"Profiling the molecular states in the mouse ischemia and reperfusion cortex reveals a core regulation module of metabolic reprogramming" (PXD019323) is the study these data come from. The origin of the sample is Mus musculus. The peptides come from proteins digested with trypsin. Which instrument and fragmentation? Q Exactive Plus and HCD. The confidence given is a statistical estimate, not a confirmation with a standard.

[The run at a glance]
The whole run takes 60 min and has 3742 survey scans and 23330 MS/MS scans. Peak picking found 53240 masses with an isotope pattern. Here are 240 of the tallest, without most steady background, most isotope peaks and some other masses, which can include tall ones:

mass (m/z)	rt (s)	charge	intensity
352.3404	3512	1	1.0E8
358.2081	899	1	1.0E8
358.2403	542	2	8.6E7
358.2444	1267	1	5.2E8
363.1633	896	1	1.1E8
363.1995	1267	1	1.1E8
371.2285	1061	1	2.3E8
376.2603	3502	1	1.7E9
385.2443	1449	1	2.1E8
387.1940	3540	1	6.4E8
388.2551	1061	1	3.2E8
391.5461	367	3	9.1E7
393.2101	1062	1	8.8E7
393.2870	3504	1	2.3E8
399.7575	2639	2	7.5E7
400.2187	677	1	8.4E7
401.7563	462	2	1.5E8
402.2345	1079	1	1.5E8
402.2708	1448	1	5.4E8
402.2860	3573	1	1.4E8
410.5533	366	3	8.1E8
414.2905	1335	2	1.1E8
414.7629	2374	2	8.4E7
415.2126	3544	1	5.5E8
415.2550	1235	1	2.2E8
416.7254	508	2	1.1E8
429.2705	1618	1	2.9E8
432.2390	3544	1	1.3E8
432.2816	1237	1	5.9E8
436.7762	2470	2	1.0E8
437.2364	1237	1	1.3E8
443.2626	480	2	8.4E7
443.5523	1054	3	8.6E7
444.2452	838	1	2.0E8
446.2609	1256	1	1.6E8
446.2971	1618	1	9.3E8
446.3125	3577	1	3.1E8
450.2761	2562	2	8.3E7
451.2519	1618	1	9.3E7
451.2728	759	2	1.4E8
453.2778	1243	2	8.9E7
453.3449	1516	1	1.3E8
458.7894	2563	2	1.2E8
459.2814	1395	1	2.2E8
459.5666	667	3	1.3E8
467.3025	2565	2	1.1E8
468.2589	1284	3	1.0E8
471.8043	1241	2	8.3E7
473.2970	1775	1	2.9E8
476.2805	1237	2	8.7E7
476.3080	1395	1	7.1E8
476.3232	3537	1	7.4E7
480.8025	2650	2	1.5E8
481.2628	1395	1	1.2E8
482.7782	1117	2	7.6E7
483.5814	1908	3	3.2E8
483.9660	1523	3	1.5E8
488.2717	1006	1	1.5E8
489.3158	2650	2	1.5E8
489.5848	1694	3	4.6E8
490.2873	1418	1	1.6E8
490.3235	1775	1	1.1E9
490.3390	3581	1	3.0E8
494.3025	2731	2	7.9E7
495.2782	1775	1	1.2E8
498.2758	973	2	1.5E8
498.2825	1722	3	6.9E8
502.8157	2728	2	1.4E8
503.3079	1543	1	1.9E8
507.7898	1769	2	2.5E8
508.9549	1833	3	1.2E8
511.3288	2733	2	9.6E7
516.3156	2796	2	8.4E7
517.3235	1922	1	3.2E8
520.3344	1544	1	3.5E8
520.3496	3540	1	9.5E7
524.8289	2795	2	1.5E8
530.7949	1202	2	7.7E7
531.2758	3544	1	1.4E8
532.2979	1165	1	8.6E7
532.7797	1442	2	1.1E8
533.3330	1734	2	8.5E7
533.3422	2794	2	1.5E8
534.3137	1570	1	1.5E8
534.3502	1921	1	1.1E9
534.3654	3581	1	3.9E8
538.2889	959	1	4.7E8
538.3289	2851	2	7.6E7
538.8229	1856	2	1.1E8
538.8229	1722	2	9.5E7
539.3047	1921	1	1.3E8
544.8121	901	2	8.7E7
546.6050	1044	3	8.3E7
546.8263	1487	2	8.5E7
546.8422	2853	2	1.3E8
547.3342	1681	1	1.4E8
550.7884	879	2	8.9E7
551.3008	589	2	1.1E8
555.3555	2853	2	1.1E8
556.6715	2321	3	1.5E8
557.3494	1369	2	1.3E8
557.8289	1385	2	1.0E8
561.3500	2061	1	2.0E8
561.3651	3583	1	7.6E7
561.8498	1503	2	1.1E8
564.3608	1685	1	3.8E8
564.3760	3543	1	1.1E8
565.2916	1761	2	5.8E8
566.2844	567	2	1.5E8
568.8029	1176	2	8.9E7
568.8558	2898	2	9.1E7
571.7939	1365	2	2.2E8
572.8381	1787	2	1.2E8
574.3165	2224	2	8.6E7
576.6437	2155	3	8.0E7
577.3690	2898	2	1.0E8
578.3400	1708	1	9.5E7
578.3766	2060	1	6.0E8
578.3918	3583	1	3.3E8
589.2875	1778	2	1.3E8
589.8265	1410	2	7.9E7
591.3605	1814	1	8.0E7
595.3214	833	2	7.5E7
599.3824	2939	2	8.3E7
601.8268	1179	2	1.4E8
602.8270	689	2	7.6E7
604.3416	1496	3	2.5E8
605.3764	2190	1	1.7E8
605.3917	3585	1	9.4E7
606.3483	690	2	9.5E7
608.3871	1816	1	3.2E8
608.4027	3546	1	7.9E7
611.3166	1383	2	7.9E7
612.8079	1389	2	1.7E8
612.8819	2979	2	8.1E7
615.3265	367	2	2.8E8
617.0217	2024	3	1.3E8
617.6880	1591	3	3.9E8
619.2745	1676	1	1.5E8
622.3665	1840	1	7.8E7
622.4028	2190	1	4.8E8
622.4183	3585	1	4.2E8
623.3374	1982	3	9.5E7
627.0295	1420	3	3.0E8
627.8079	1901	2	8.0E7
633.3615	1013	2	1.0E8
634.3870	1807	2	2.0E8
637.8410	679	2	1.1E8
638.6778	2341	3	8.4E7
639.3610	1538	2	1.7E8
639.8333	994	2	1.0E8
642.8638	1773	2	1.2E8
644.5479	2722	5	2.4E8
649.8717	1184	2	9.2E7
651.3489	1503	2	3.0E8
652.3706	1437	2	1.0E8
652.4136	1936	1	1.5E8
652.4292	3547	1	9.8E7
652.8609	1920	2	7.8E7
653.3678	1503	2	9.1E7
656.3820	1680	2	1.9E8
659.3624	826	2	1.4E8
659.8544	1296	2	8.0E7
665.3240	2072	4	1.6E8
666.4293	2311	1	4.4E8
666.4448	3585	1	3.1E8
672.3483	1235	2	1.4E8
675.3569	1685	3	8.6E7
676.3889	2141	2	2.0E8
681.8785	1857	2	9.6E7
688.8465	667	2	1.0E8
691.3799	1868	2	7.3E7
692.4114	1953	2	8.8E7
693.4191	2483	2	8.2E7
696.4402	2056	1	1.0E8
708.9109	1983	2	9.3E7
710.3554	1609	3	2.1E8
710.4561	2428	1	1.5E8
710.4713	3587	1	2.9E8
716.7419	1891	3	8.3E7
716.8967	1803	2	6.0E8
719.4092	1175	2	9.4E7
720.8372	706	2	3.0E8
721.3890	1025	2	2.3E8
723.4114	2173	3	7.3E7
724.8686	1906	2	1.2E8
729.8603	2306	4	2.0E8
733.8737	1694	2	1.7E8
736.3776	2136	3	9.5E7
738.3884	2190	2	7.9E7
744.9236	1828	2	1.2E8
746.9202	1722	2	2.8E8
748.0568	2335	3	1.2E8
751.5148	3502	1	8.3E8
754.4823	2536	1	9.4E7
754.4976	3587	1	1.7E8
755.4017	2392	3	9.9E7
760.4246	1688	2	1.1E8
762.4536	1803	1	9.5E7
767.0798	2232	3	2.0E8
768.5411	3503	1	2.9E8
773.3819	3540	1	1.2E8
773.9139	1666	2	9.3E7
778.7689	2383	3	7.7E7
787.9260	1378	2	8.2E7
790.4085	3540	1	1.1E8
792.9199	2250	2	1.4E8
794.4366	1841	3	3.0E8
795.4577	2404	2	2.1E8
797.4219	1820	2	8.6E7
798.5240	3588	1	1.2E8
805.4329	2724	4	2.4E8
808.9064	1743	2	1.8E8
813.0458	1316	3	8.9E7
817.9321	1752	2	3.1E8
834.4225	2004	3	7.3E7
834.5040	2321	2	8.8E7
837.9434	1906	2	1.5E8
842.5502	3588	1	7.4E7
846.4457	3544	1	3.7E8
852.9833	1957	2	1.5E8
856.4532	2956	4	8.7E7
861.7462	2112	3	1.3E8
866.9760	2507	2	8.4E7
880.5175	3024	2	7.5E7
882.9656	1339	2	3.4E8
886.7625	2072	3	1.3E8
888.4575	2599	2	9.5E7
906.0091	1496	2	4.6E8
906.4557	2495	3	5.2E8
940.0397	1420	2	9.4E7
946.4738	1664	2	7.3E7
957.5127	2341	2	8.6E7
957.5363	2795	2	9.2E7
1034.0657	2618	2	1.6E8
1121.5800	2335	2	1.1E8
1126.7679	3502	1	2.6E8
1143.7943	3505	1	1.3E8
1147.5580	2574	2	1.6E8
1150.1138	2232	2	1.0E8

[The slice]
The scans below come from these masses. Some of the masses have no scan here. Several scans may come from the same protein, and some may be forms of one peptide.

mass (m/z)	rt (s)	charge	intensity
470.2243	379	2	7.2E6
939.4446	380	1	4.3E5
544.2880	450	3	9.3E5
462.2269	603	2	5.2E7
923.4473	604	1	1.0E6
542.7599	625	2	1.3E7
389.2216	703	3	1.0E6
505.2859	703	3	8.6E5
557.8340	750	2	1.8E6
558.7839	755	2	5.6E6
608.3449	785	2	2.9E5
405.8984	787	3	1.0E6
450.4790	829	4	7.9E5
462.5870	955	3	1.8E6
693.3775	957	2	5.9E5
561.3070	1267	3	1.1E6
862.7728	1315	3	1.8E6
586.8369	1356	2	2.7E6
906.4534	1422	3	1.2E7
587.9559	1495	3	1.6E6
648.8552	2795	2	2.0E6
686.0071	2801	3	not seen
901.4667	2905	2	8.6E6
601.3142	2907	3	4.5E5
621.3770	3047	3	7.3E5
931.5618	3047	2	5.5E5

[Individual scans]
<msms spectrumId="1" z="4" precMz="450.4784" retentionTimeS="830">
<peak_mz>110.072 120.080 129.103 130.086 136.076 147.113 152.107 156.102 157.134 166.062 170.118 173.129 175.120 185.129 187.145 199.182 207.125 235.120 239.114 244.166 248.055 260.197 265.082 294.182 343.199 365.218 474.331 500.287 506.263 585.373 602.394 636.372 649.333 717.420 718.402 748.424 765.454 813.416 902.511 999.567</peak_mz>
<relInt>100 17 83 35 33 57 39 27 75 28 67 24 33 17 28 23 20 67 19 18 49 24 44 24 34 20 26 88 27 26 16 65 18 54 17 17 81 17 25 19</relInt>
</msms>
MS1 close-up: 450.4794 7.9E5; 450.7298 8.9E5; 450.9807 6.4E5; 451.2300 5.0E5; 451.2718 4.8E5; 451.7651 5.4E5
Marked peaks: 147.113 is y1; 260.197 is y2; 474.331 is y3; 602.394 is y4; 765.454 is y5; 902.511 is y6; 999.567 is y7; 500.287 is y7++; 129.103 is y1-H2O; 130.086 is y1-NH3; 748.424 is y5-NH3; 506.263 is int. YQK(hib); 110.072 is immonium H; 136.076 is immonium Y
ID: NTHC(cam)SSLPHYQK(hib)LK (90%)

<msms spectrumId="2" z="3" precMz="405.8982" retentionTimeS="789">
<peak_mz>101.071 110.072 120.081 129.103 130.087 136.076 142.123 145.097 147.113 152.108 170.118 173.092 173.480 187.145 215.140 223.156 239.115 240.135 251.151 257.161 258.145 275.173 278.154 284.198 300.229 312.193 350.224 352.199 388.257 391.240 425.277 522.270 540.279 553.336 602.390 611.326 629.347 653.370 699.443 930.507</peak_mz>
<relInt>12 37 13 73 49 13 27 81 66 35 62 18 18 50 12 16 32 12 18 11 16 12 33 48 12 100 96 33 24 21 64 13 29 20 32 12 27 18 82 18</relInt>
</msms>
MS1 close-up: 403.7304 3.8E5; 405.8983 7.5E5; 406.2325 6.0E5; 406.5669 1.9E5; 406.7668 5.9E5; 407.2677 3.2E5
Marked peaks: 147.113 is y1; 278.154 is y2; 391.240 is y3; 629.347 is y5; 930.507 is y7; 215.140 is b2; 129.103 is y1-H2O; 130.087 is y1-NH3; 187.145 is a2; 352.199 is int. THI; 540.279 is int. SK(hib)TH; 110.072 is immonium H
ID: LTASK(hib)THIMK (90%)

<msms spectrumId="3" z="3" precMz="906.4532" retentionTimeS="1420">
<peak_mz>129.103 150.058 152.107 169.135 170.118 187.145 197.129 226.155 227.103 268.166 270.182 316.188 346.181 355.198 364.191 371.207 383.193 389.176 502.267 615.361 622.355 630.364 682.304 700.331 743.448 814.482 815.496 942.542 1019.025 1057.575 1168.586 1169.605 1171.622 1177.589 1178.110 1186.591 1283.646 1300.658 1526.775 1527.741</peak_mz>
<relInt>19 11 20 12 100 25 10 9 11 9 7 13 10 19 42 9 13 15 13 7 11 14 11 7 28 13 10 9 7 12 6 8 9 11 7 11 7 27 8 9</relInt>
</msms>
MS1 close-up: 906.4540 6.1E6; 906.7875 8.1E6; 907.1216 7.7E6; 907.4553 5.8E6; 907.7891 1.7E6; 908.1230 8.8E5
Marked peaks: 150.058 is y1; 364.191 is y2; 226.155 is b2; 630.364 is b5; 743.448 is b6; 814.482 is b7; 942.542 is b8; 1057.575 is b9; 1171.622 is b10; 1300.658 is b11; 1526.775 is b13; 1019.025 is b18++; 1177.589 is b21++; 346.181 is y2-H2O; 371.207 is b3-H2O; 1283.646 is b11-NH3; 1168.586 is b21-H2O++; 268.166 is int. PVA; 355.198 is int. PEK; 383.193 is int. PVAD; 502.267 is int. PYQL; 622.355 is int. PEKPVA
ID: KPYQLIAQDNEPEKPVADSETK(hib)M (90%)

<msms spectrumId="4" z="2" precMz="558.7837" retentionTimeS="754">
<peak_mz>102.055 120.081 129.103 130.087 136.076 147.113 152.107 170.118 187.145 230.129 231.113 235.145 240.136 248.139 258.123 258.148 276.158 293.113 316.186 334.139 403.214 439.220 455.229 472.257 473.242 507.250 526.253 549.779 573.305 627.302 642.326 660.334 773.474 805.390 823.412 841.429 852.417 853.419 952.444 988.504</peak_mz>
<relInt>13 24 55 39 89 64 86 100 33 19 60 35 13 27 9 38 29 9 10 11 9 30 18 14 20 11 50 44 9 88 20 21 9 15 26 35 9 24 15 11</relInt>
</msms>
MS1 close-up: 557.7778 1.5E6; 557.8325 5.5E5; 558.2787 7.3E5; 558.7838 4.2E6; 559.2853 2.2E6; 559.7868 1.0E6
Marked peaks: 147.113 is y1; 276.158 is y2; 439.220 is y3; 526.253 is y4; 627.302 is y5; 841.429 is y6; 988.504 is y7; 129.103 is y1-H2O; 130.087 is y1-NH3; 258.148 is y2-H2O; 258.123 is b2-H2O; 472.257 is b3-H2O; 473.242 is b3-NH3; 573.305 is b4-H2O; 660.334 is b5-H2O; 952.444 is b7-H2O; 248.139 is a2; 549.779 is p-H2O++; 293.113 is int. YE; 316.186 is int. K(hib)T; 102.055 is immonium E; 120.081 is immonium F; 136.076 is immonium Y
ID: QFK(hib)TSYEK (90%)

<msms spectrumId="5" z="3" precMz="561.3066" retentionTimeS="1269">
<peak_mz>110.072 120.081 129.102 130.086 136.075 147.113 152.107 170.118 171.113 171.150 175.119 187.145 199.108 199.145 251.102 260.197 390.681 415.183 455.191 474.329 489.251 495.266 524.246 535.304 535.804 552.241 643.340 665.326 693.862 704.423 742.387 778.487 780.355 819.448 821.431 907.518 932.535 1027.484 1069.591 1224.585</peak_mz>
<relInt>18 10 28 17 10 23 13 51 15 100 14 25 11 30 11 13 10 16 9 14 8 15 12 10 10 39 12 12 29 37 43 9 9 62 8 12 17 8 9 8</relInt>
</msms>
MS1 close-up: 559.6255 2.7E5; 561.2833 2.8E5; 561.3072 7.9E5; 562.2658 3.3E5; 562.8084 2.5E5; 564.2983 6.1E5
Marked peaks: 147.113 is y1; 260.197 is y2; 474.329 is y3; 704.423 is y5; 819.448 is y6; 932.535 is y7; 1069.591 is y8; 535.304 is y8++; 643.340 is y10++; 693.862 is y11++; 742.387 is y12++; 199.145 is b2; 129.102 is y1-H2O; 130.086 is y1-NH3; 171.150 is a2; 171.113 is int. PT-CO; 199.108 is int. PT; 415.183 is int. PTTD; 455.191 is int. TTDH; 552.241 is int. PTTDH; 665.326 is int. PTTDHI; 110.072 is immonium H; 535.804 is y8++ isotope
ID: VVPTTDHIDTEK(hib)LK (90%)

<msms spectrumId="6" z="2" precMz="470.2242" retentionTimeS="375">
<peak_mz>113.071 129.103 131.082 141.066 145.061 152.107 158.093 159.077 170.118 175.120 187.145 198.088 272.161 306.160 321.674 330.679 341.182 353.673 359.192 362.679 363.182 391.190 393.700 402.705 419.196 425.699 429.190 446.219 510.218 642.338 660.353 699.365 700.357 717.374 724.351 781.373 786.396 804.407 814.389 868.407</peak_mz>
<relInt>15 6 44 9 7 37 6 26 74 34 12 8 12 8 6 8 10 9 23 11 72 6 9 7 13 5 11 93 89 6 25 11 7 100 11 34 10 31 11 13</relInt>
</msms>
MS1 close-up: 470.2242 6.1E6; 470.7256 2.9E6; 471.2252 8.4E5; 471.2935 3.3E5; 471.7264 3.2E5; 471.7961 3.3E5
Marked peaks: 175.120 is y1; 306.160 is y2; 363.182 is y3; 510.218 is y4; 724.351 is y5; 362.679 is y5++; 781.373 is y6; 391.190 is y6++; 868.407 is y7; 159.077 is b2; 158.093 is y1-NH3; 446.219 is y4-CH4SO; 660.353 is y5-CH4SO; 330.679 is y5-CH4SO++; 717.374 is y6-CH4SO; 359.192 is y6-CH4SO++; 804.407 is y7-CH4SO; 425.699 is y7-H2O++; 141.066 is b2-H2O; 198.088 is b3-H2O; 131.082 is a2; 145.061 is int. SG; 272.161 is int. GK(hib); 419.196 is int. GK(hib)M(ox)
ID: ASGK(hib)M(ox)GMR (90%)

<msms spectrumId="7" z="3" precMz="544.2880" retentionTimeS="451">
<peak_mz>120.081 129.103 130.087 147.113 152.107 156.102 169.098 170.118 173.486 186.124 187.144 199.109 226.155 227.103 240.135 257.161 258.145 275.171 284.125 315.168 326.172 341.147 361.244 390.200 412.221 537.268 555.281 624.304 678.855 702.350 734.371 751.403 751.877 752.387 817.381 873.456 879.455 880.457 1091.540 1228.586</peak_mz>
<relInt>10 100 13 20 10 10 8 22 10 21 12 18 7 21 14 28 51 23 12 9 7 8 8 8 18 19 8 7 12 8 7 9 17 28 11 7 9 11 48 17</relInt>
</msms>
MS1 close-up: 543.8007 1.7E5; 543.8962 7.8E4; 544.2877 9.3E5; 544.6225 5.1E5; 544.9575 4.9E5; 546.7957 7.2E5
Marked peaks: 147.113 is y1; 275.171 is y2; 390.200 is y3; 537.268 is y4; 751.403 is y5; 879.455 is y6; 1091.540 is y8; 751.877 is y12++; 226.155 is b2; 412.221 is b4; 752.387 is b7; 880.457 is b8; 678.855 is b11++; 129.103 is y1-H2O; 130.087 is y1-NH3; 257.161 is y2-H2O; 258.145 is y2-NH3; 169.098 is b3-H2O++; 186.124 is int. GK; 199.109 is int. PE-CO; 227.103 is int. PE; 284.125 is int. PEG; 315.168 is int. EGK; 341.147 is int. PDQ; 555.281 is int. PDQK(hib); 624.304 is int. PEGKPD; 702.350 is int. PDQK(hib)F; 120.081 is immonium F
ID: KPEGKPDQK(hib)FDQK (90%)

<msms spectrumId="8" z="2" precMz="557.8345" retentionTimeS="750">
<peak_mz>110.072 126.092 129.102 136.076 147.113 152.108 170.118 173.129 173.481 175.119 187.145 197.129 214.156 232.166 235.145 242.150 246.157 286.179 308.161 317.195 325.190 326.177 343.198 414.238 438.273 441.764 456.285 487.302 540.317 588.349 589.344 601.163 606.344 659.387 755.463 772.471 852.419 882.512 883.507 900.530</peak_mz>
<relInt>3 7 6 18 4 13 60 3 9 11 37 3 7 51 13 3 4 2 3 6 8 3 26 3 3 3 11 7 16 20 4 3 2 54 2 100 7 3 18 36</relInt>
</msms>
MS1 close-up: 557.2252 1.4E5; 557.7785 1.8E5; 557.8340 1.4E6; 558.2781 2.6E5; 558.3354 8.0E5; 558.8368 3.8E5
Marked peaks: 175.119 is y1; 246.157 is y2; 588.349 is y4; 772.471 is y6; 900.530 is y7; 343.198 is b3; 414.238 is b4; 883.507 is y7-NH3; 197.129 is b2-H2O; 325.190 is b3-H2O; 187.145 is a2; 214.156 is int. IQ-CO; 242.150 is int. IQ; 286.179 is int. K(hib)A; 456.285 is int. IQK(hib)
ID: LTQAIQK(hib)AR (90%)

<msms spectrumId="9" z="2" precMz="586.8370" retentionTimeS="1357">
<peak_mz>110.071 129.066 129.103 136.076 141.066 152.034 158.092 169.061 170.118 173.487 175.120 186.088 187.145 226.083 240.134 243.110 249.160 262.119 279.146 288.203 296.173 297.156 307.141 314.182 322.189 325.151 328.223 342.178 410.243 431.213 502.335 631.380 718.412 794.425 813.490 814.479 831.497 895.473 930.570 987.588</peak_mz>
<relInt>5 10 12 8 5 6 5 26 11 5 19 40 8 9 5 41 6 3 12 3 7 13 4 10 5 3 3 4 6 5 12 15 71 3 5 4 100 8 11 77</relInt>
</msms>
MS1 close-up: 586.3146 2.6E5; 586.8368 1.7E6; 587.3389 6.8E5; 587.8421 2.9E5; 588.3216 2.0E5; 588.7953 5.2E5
Marked peaks: 175.120 is y1; 288.203 is y2; 502.335 is y3; 631.380 is y4; 718.412 is y5; 831.497 is y6; 930.570 is y7; 987.588 is y8; 186.088 is b2; 243.110 is b3; 342.178 is b4; 813.490 is y6-H2O; 169.061 is b2-NH3; 226.083 is b3-NH3; 325.151 is b4-NH3; 158.092 is a2; 314.182 is a4; 328.223 is int. K(hib)L; 431.213 is int. SEK(hib)
ID: GQGVLSEK(hib)LR (90%)

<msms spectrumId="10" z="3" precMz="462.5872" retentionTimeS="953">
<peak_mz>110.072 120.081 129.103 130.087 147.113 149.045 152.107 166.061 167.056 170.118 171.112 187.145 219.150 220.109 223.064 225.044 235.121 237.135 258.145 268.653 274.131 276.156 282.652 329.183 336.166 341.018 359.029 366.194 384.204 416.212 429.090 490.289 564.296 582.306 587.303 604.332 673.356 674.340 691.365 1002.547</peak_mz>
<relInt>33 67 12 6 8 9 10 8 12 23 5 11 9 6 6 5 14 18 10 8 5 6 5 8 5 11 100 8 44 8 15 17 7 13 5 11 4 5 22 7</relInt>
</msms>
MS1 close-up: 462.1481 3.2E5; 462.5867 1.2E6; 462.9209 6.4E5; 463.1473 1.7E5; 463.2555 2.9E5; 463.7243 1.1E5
Marked peaks: 147.113 is y1; 276.156 is y2; 490.289 is y3; 604.332 is y4; 691.365 is y5; 1002.547 is y8; 384.204 is b3; 582.306 is b5; 129.103 is y1-H2O; 130.087 is y1-NH3; 258.145 is y2-H2O; 237.135 is y3-NH3++; 587.303 is y4-NH3; 673.356 is y5-H2O; 674.340 is y5-NH3; 366.194 is b3-H2O; 564.296 is b5-H2O; 282.652 is b5-H2O++; 219.150 is a2; 235.121 is int. HP; 329.183 is int. NK(hib); 336.166 is int. HPT; 416.212 is int. SNK(hib); 110.072 is immonium H; 120.081 is immonium F
ID: FVHPTLSNK(hib)EK (90%)

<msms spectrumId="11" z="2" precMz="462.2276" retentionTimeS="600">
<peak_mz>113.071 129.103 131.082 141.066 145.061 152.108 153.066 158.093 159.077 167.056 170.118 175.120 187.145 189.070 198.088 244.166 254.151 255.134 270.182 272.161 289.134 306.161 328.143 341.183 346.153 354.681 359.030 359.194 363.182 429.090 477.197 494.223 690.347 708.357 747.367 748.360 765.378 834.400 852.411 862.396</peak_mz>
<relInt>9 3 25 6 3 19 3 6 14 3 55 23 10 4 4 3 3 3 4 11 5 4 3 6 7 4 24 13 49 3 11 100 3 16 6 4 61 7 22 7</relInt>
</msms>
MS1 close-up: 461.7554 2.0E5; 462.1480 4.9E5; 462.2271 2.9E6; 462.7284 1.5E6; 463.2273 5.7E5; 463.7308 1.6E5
Compared with scan 6, the neutral mass is about 15.99 Da lighter. Shared peaks include that scan's b2, y1, y2 and y3. Moved by the same mass, divided by the ion's charge: that scan's y4 to 494.223, y5 to 708.357, y5++ to 354.681, y6 to 765.378, y7 to 852.411.
Marked peaks: 175.120 is y1; 306.161 is y2; 363.182 is y3; 494.223 is y4; 708.357 is y5; 354.681 is y5++; 765.378 is y6; 852.411 is y7; 159.077 is b2; 158.093 is y1-NH3; 289.134 is y2-NH3; 346.153 is y3-NH3; 477.197 is y4-NH3; 834.400 is y7-H2O; 141.066 is b2-H2O; 198.088 is b3-H2O; 131.082 is a2; 145.061 is int. SG; 189.070 is int. MG; 244.166 is int. GK(hib)-CO; 272.161 is int. GK(hib); 341.183 is int. SGK(hib)-H2O; 359.194 is int. SGK(hib)
ID: ASGK(hib)MGMR (90%)

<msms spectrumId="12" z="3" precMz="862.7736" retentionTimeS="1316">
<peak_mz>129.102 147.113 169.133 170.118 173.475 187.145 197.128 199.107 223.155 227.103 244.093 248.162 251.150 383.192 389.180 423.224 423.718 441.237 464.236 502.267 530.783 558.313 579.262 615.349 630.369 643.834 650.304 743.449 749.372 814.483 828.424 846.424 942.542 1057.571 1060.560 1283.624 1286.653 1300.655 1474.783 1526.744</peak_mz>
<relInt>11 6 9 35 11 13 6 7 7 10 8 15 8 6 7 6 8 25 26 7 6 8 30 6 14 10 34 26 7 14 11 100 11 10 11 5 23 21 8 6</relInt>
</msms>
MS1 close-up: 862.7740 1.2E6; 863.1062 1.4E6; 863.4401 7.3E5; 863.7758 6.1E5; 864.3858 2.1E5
Relative to scan 3, this peptide measures about 131.04 Da lighter. The peaks in common include that scan's b5, b6, b7, b8, b9, b11 and b13.
Marked peaks: 147.113 is y1; 248.162 is y2; 464.236 is y4; 579.262 is y5; 650.304 is y6; 749.372 is y7; 846.424 is y8; 423.718 is y8++; 1060.560 is y9; 530.783 is y9++; 1286.653 is y11; 643.834 is y11++; 630.369 is b5; 743.449 is b6; 814.483 is b7; 942.542 is b8; 1057.571 is b9; 1300.655 is b11; 1526.744 is b13; 129.102 is y1-H2O; 828.424 is y8-H2O; 1283.624 is b11-NH3; 169.133 is int. PV-CO; 197.128 is int. PV; 199.107 is int. EP-CO; 227.103 is int. EP; 244.093 is int. QD; 383.192 is int. PVAD; 423.224 is int. PEK(hib)-H2O; 441.237 is int. PEK(hib); 502.267 is int. PYQL; 615.349 is int. PYQLI
ID: KPYQLIAQDNEPEK(hib)PVADSETK (90%)

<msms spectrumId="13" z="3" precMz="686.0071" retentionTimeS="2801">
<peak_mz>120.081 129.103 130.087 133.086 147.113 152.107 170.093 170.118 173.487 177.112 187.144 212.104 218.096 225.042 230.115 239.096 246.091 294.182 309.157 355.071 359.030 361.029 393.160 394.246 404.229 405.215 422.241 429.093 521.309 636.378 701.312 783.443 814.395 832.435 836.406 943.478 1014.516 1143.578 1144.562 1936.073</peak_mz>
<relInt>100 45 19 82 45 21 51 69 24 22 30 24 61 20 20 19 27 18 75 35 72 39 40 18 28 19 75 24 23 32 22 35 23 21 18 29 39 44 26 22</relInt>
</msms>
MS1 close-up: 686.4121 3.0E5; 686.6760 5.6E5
Marked peaks: 147.113 is y1; 294.182 is y2; 422.241 is y3; 636.378 is y4; 783.443 is y5; 943.478 is y6; 1014.516 is y7; 832.435 is y13++; 246.091 is b2; 393.160 is b3; 701.312 is b6; 814.395 is b7; 129.103 is y1-H2O; 130.087 is y1-NH3; 404.229 is y3-H2O; 405.215 is y3-NH3; 218.096 is a2; 212.104 is int. PN; 309.157 is int. PPN; 521.309 is int. PPNLV; 120.081 is immonium F
ID: NMFPPNLVEAC(cam)FK(hib)QFK (90%)

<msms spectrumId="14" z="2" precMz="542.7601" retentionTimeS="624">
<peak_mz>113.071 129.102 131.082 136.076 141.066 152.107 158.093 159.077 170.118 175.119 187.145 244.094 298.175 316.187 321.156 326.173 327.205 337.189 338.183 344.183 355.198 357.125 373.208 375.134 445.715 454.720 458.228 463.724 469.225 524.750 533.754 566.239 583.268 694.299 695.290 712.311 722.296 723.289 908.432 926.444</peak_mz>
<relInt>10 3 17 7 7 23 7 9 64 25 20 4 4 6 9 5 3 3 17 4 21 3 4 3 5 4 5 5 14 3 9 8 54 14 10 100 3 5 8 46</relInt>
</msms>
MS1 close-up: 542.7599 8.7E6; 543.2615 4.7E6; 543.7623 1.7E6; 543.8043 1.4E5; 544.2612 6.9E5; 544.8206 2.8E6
Marked peaks: 175.119 is y1; 338.183 is y2; 469.225 is y3; 583.268 is y4; 712.311 is y5; 926.444 is y6; 463.724 is y6++; 159.077 is b2; 373.208 is b3; 158.093 is y1-NH3; 321.156 is y2-NH3; 566.239 is y4-NH3; 694.299 is y5-H2O; 695.290 is y5-NH3; 908.432 is y6-H2O; 454.720 is y6-H2O++; 141.066 is b2-H2O; 355.198 is b3-H2O; 131.082 is a2; 533.754 is p-H2O++; 244.094 is int. EN; 298.175 is int. TK(hib)-H2O; 316.187 is int. TK(hib); 326.173 is int. K(hib)E-H2O; 344.183 is int. K(hib)E; 357.125 is int. ENM-H2O; 375.134 is int. ENM; 458.228 is int. K(hib)EN; 136.076 is immonium Y
ID: GTK(hib)ENMYR (90%)

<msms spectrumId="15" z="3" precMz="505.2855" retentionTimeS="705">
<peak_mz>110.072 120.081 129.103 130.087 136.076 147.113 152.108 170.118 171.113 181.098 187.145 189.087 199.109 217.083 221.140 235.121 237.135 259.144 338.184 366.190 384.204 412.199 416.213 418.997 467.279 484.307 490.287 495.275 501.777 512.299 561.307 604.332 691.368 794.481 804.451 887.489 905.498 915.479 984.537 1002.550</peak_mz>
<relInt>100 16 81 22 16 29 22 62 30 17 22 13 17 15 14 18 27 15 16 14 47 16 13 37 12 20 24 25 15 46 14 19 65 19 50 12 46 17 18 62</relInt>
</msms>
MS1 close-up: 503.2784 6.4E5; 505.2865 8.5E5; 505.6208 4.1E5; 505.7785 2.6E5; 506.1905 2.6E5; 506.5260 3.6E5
Against scan 10, this peptide measures about 128.09 Da heavier. Recurring here: scan 10's y1, y3, y4, y5 and y8. Moved by the same mass: scan 10's b3 to 512.299 (b4 here).
Marked peaks: 147.113 is y1; 490.287 is y3; 604.332 is y4; 691.368 is y5; 804.451 is y6; 905.498 is y7; 1002.550 is y8; 501.777 is y8++; 512.299 is b4; 129.103 is y1-H2O; 130.087 is y1-NH3; 237.135 is y3-NH3++; 887.489 is y7-H2O; 984.537 is y8-H2O; 561.307 is y9-H2O++; 259.144 is b2-NH3; 495.275 is b4-NH3; 484.307 is a4; 171.113 is int. PT-CO; 181.098 is int. PT-H2O; 199.109 is int. PT; 235.121 is int. HP; 384.204 is int. FVH; 416.213 is int. SNK(hib); 110.072 is immonium H; 120.081 is immonium F
ID: KFVHPTLSNK(hib)EK (80%)

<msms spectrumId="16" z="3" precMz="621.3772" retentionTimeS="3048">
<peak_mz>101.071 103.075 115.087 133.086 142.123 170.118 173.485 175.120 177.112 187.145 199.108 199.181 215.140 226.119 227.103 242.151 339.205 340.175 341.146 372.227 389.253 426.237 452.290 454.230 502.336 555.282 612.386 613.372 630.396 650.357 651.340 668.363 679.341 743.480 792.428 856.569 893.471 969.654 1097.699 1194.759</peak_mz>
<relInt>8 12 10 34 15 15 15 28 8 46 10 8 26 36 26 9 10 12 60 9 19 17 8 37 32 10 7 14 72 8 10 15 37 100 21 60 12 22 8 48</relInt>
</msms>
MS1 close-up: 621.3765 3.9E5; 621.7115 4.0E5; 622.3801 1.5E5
Marked peaks: 175.120 is y1; 389.253 is y2; 502.336 is y3; 630.396 is y4; 743.480 is y5; 856.569 is y6; 969.654 is y7; 1097.699 is y8; 1194.759 is y9; 215.140 is b2; 555.282 is b5; 668.363 is b6; 893.471 is b8; 372.227 is y2-NH3; 612.386 is y4-H2O; 613.372 is y4-NH3; 650.357 is b6-H2O; 651.340 is b6-NH3; 187.145 is a2; 199.108 is int. TP; 226.119 is int. PQ; 227.103 is int. PE; 242.151 is int. QI; 339.205 is int. LPQ; 341.146 is int. PEN; 452.290 is int. LPQI; 454.230 is int. PENL; 679.341 is int. PENLPQ; 101.071 is immonium Q
ID: ITPENLPQILLQLK(hib)R (90%)

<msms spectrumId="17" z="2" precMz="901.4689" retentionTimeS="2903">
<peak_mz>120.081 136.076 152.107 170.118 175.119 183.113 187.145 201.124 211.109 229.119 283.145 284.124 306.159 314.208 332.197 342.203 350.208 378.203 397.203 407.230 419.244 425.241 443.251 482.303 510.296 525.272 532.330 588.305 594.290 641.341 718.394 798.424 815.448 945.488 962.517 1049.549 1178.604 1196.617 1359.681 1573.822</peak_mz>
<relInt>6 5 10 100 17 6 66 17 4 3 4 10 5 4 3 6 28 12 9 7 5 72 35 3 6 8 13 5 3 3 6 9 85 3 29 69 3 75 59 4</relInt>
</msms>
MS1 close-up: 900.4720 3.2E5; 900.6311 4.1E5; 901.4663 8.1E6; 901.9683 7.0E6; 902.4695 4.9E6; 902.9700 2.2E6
Marked peaks: 175.119 is y1; 306.159 is y2; 419.244 is y3; 532.330 is y4; 718.394 is y6; 815.448 is y7; 962.517 is y8; 1049.549 is y9; 1196.617 is y10; 1359.681 is y11; 1573.822 is y12; 229.119 is b2; 443.251 is b3; 798.424 is y7-NH3; 945.488 is y8-NH3; 1178.604 is y10-H2O; 211.109 is b2-H2O; 425.241 is b3-H2O; 588.305 is b4-H2O; 201.124 is a2; 284.124 is int. PGE; 314.208 is int. VK(hib); 350.208 is int. K(hib)Y-CO; 378.203 is int. K(hib)Y; 510.296 is int. PGELL; 525.272 is int. K(hib)YF; 120.081 is immonium F; 136.076 is immonium Y
ID: EVK(hib)YFSFPGELLMR (90%)

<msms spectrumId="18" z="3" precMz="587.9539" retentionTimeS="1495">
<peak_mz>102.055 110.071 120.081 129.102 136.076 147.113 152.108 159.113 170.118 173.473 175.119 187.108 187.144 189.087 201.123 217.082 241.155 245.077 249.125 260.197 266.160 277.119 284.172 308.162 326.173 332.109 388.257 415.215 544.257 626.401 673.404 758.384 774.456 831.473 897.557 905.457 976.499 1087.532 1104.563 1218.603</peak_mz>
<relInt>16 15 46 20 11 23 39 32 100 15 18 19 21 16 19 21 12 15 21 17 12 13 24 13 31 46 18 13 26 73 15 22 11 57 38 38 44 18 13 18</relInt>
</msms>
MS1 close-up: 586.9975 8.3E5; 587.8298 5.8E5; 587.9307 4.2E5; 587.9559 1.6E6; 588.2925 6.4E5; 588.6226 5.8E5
Marked peaks: 147.113 is y1; 284.172 is y2; 415.215 is y3; 758.384 is y5; 905.457 is y6; 976.499 is y7; 1104.563 is y8; 187.108 is b2; 544.257 is b5; 1218.603 is b10; 129.102 is y1-H2O; 266.160 is y2-H2O; 1087.532 is y8-NH3; 159.113 is a2; 332.109 is int. SED; 102.055 is immonium E; 110.071 is immonium H; 120.081 is immonium F
ID: VSEDLNQAFK(hib)EMHK (90%)

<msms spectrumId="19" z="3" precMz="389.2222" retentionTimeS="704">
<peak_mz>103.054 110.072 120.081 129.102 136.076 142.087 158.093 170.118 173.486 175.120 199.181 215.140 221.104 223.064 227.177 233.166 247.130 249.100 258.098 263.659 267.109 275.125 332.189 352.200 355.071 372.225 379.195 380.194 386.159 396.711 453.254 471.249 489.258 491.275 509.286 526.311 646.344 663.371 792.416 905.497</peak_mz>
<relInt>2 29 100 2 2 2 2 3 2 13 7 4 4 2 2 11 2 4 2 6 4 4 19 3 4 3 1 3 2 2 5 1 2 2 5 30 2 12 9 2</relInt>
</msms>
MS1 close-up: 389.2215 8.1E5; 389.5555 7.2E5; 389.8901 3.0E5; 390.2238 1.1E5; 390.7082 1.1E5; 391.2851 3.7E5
Marked peaks: 175.120 is y1; 526.311 is y3; 263.659 is y3++; 663.371 is y4; 332.189 is y4++; 792.416 is y5; 396.711 is y5++; 905.497 is y6; 453.254 is y6++; 158.093 is y1-NH3; 372.225 is y2-NH3; 509.286 is y3-NH3; 646.344 is y4-NH3; 233.166 is a2; 199.181 is int. LL-CO; 227.177 is int. LL; 247.130 is int. HH-CO; 249.100 is int. EH-H2O; 267.109 is int. EH; 275.125 is int. HH; 352.200 is int. HK(hib); 380.194 is int. LEH; 489.258 is int. HHK(hib); 110.072 is immonium H; 120.081 is immonium F
ID: FLLEHHK(hib)R (90%)

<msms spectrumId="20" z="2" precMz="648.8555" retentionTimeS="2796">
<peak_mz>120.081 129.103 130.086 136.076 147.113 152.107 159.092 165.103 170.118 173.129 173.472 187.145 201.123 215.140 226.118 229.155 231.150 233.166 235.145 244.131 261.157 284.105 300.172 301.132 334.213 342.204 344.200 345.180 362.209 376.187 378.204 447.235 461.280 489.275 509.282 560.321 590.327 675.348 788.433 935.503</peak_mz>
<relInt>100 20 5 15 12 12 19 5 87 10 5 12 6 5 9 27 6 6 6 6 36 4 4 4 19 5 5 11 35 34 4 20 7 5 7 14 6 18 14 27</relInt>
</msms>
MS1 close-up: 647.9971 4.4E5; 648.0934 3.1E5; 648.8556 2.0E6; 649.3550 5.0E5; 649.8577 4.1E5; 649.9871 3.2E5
Marked peaks: 147.113 is y1; 261.157 is y2; 447.235 is y3; 560.321 is y4; 675.348 is y5; 788.433 is y6; 935.503 is y7; 362.209 is b2; 509.282 is b3; 129.103 is y1-H2O; 130.086 is y1-NH3; 244.131 is y2-NH3; 344.200 is b2-H2O; 345.180 is b2-NH3; 334.213 is a2; 300.172 is int. LW; 301.132 is int. WN; 342.204 is int. LDL; 376.187 is int. FLD; 489.275 is int. FLDL; 120.081 is immonium F; 159.092 is immonium W
ID: FK(hib)FLDLWNK (90%)

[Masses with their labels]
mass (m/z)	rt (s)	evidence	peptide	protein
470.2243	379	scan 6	ASGK(hib)M(ox)GMR	Slc1a3
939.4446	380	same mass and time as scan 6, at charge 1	ASGK(hib)M(ox)GMR	Slc1a3
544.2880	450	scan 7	KPEGKPDQK(hib)FDQK	Matr3
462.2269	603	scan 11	ASGK(hib)MGMR	Slc1a3
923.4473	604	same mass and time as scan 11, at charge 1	ASGK(hib)MGMR	Slc1a3
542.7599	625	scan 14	GTK(hib)ENMYR	Slc1a3
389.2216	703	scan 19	FLLEHHK(hib)R	Dcun1d1 (or a close relative)
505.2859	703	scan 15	KFVHPTLSNK(hib)EK (uncertain)	Reep2, if the peptide is right
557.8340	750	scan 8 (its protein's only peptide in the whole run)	LTQAIQK(hib)AR	Mrps18b (rests on one peptide)
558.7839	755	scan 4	QFK(hib)TSYEK	Slc1a3
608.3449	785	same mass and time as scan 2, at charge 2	LTASK(hib)THIMK	Tiprl
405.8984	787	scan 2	LTASK(hib)THIMK	Tiprl
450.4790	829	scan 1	NTHC(cam)SSLPHYQK(hib)LK	Matr3
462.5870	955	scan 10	FVHPTLSNK(hib)EK	Reep2
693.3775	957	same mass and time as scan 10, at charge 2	FVHPTLSNK(hib)EK	Reep2
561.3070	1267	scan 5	VVPTTDHIDTEK(hib)LK	Tiprl
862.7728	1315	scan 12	KPYQLIAQDNEPEK(hib)PVADSETK	Slc1a3
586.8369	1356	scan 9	GQGVLSEK(hib)LR	Reep2
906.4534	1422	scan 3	KPYQLIAQDNEPEKPVADSETK(hib)M	Slc1a3
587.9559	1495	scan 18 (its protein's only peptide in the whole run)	VSEDLNQAFK(hib)EMHK	Cul5 (rests on one peptide)
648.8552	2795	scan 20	FK(hib)FLDLWNK	Dcun1d1
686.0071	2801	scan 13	NMFPPNLVEAC(cam)FK(hib)QFK	Slc1a3 (or a close relative)
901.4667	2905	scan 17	EVK(hib)YFSFPGELLMR	Slc1a3
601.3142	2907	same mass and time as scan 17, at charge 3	EVK(hib)YFSFPGELLMR	Slc1a3
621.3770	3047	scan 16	ITPENLPQILLQLK(hib)R	Matr3
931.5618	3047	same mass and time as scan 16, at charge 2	ITPENLPQILLQLK(hib)R	Matr3

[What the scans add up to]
- Scans 1, 7 and 16: 3 peptides of Matrin-3 (Matr3, Q8K310). These scans cover residues 133-147, 479-491 and 817-830 of its 846 residues.
- Scans 2 and 5: 2 peptides of TIP41-like protein (Tiprl, Q8BH58). These scans cover residues 20-29 and 129-142 of its 271 residues.
- Scans 3, 4, 6, 11, 12, 13, 14 and 17: 7 peptides of Excitatory amino acid transporter 1 (Slc1a3, P56564). These scans cover residues 77-90, 115-122, 150-157, 176-196 and 521-543 of its 543 residues. 1 of the peptides could also come from a close relative.
- Scans 9 and 10: 2 peptides of Receptor expression-enhancing protein 2 (Reep2, Q8VCD6). These scans cover residues 91-101 and 140-149 of its 254 residues. Scan 15 may belong here too.
- Scans 19 and 20: 2 peptides of DCN1-like protein 1 (Dcun1d1, Q9QZ73). These scans cover residues 190-206 of its 259 residues. 1 of the peptides could also come from a close relative.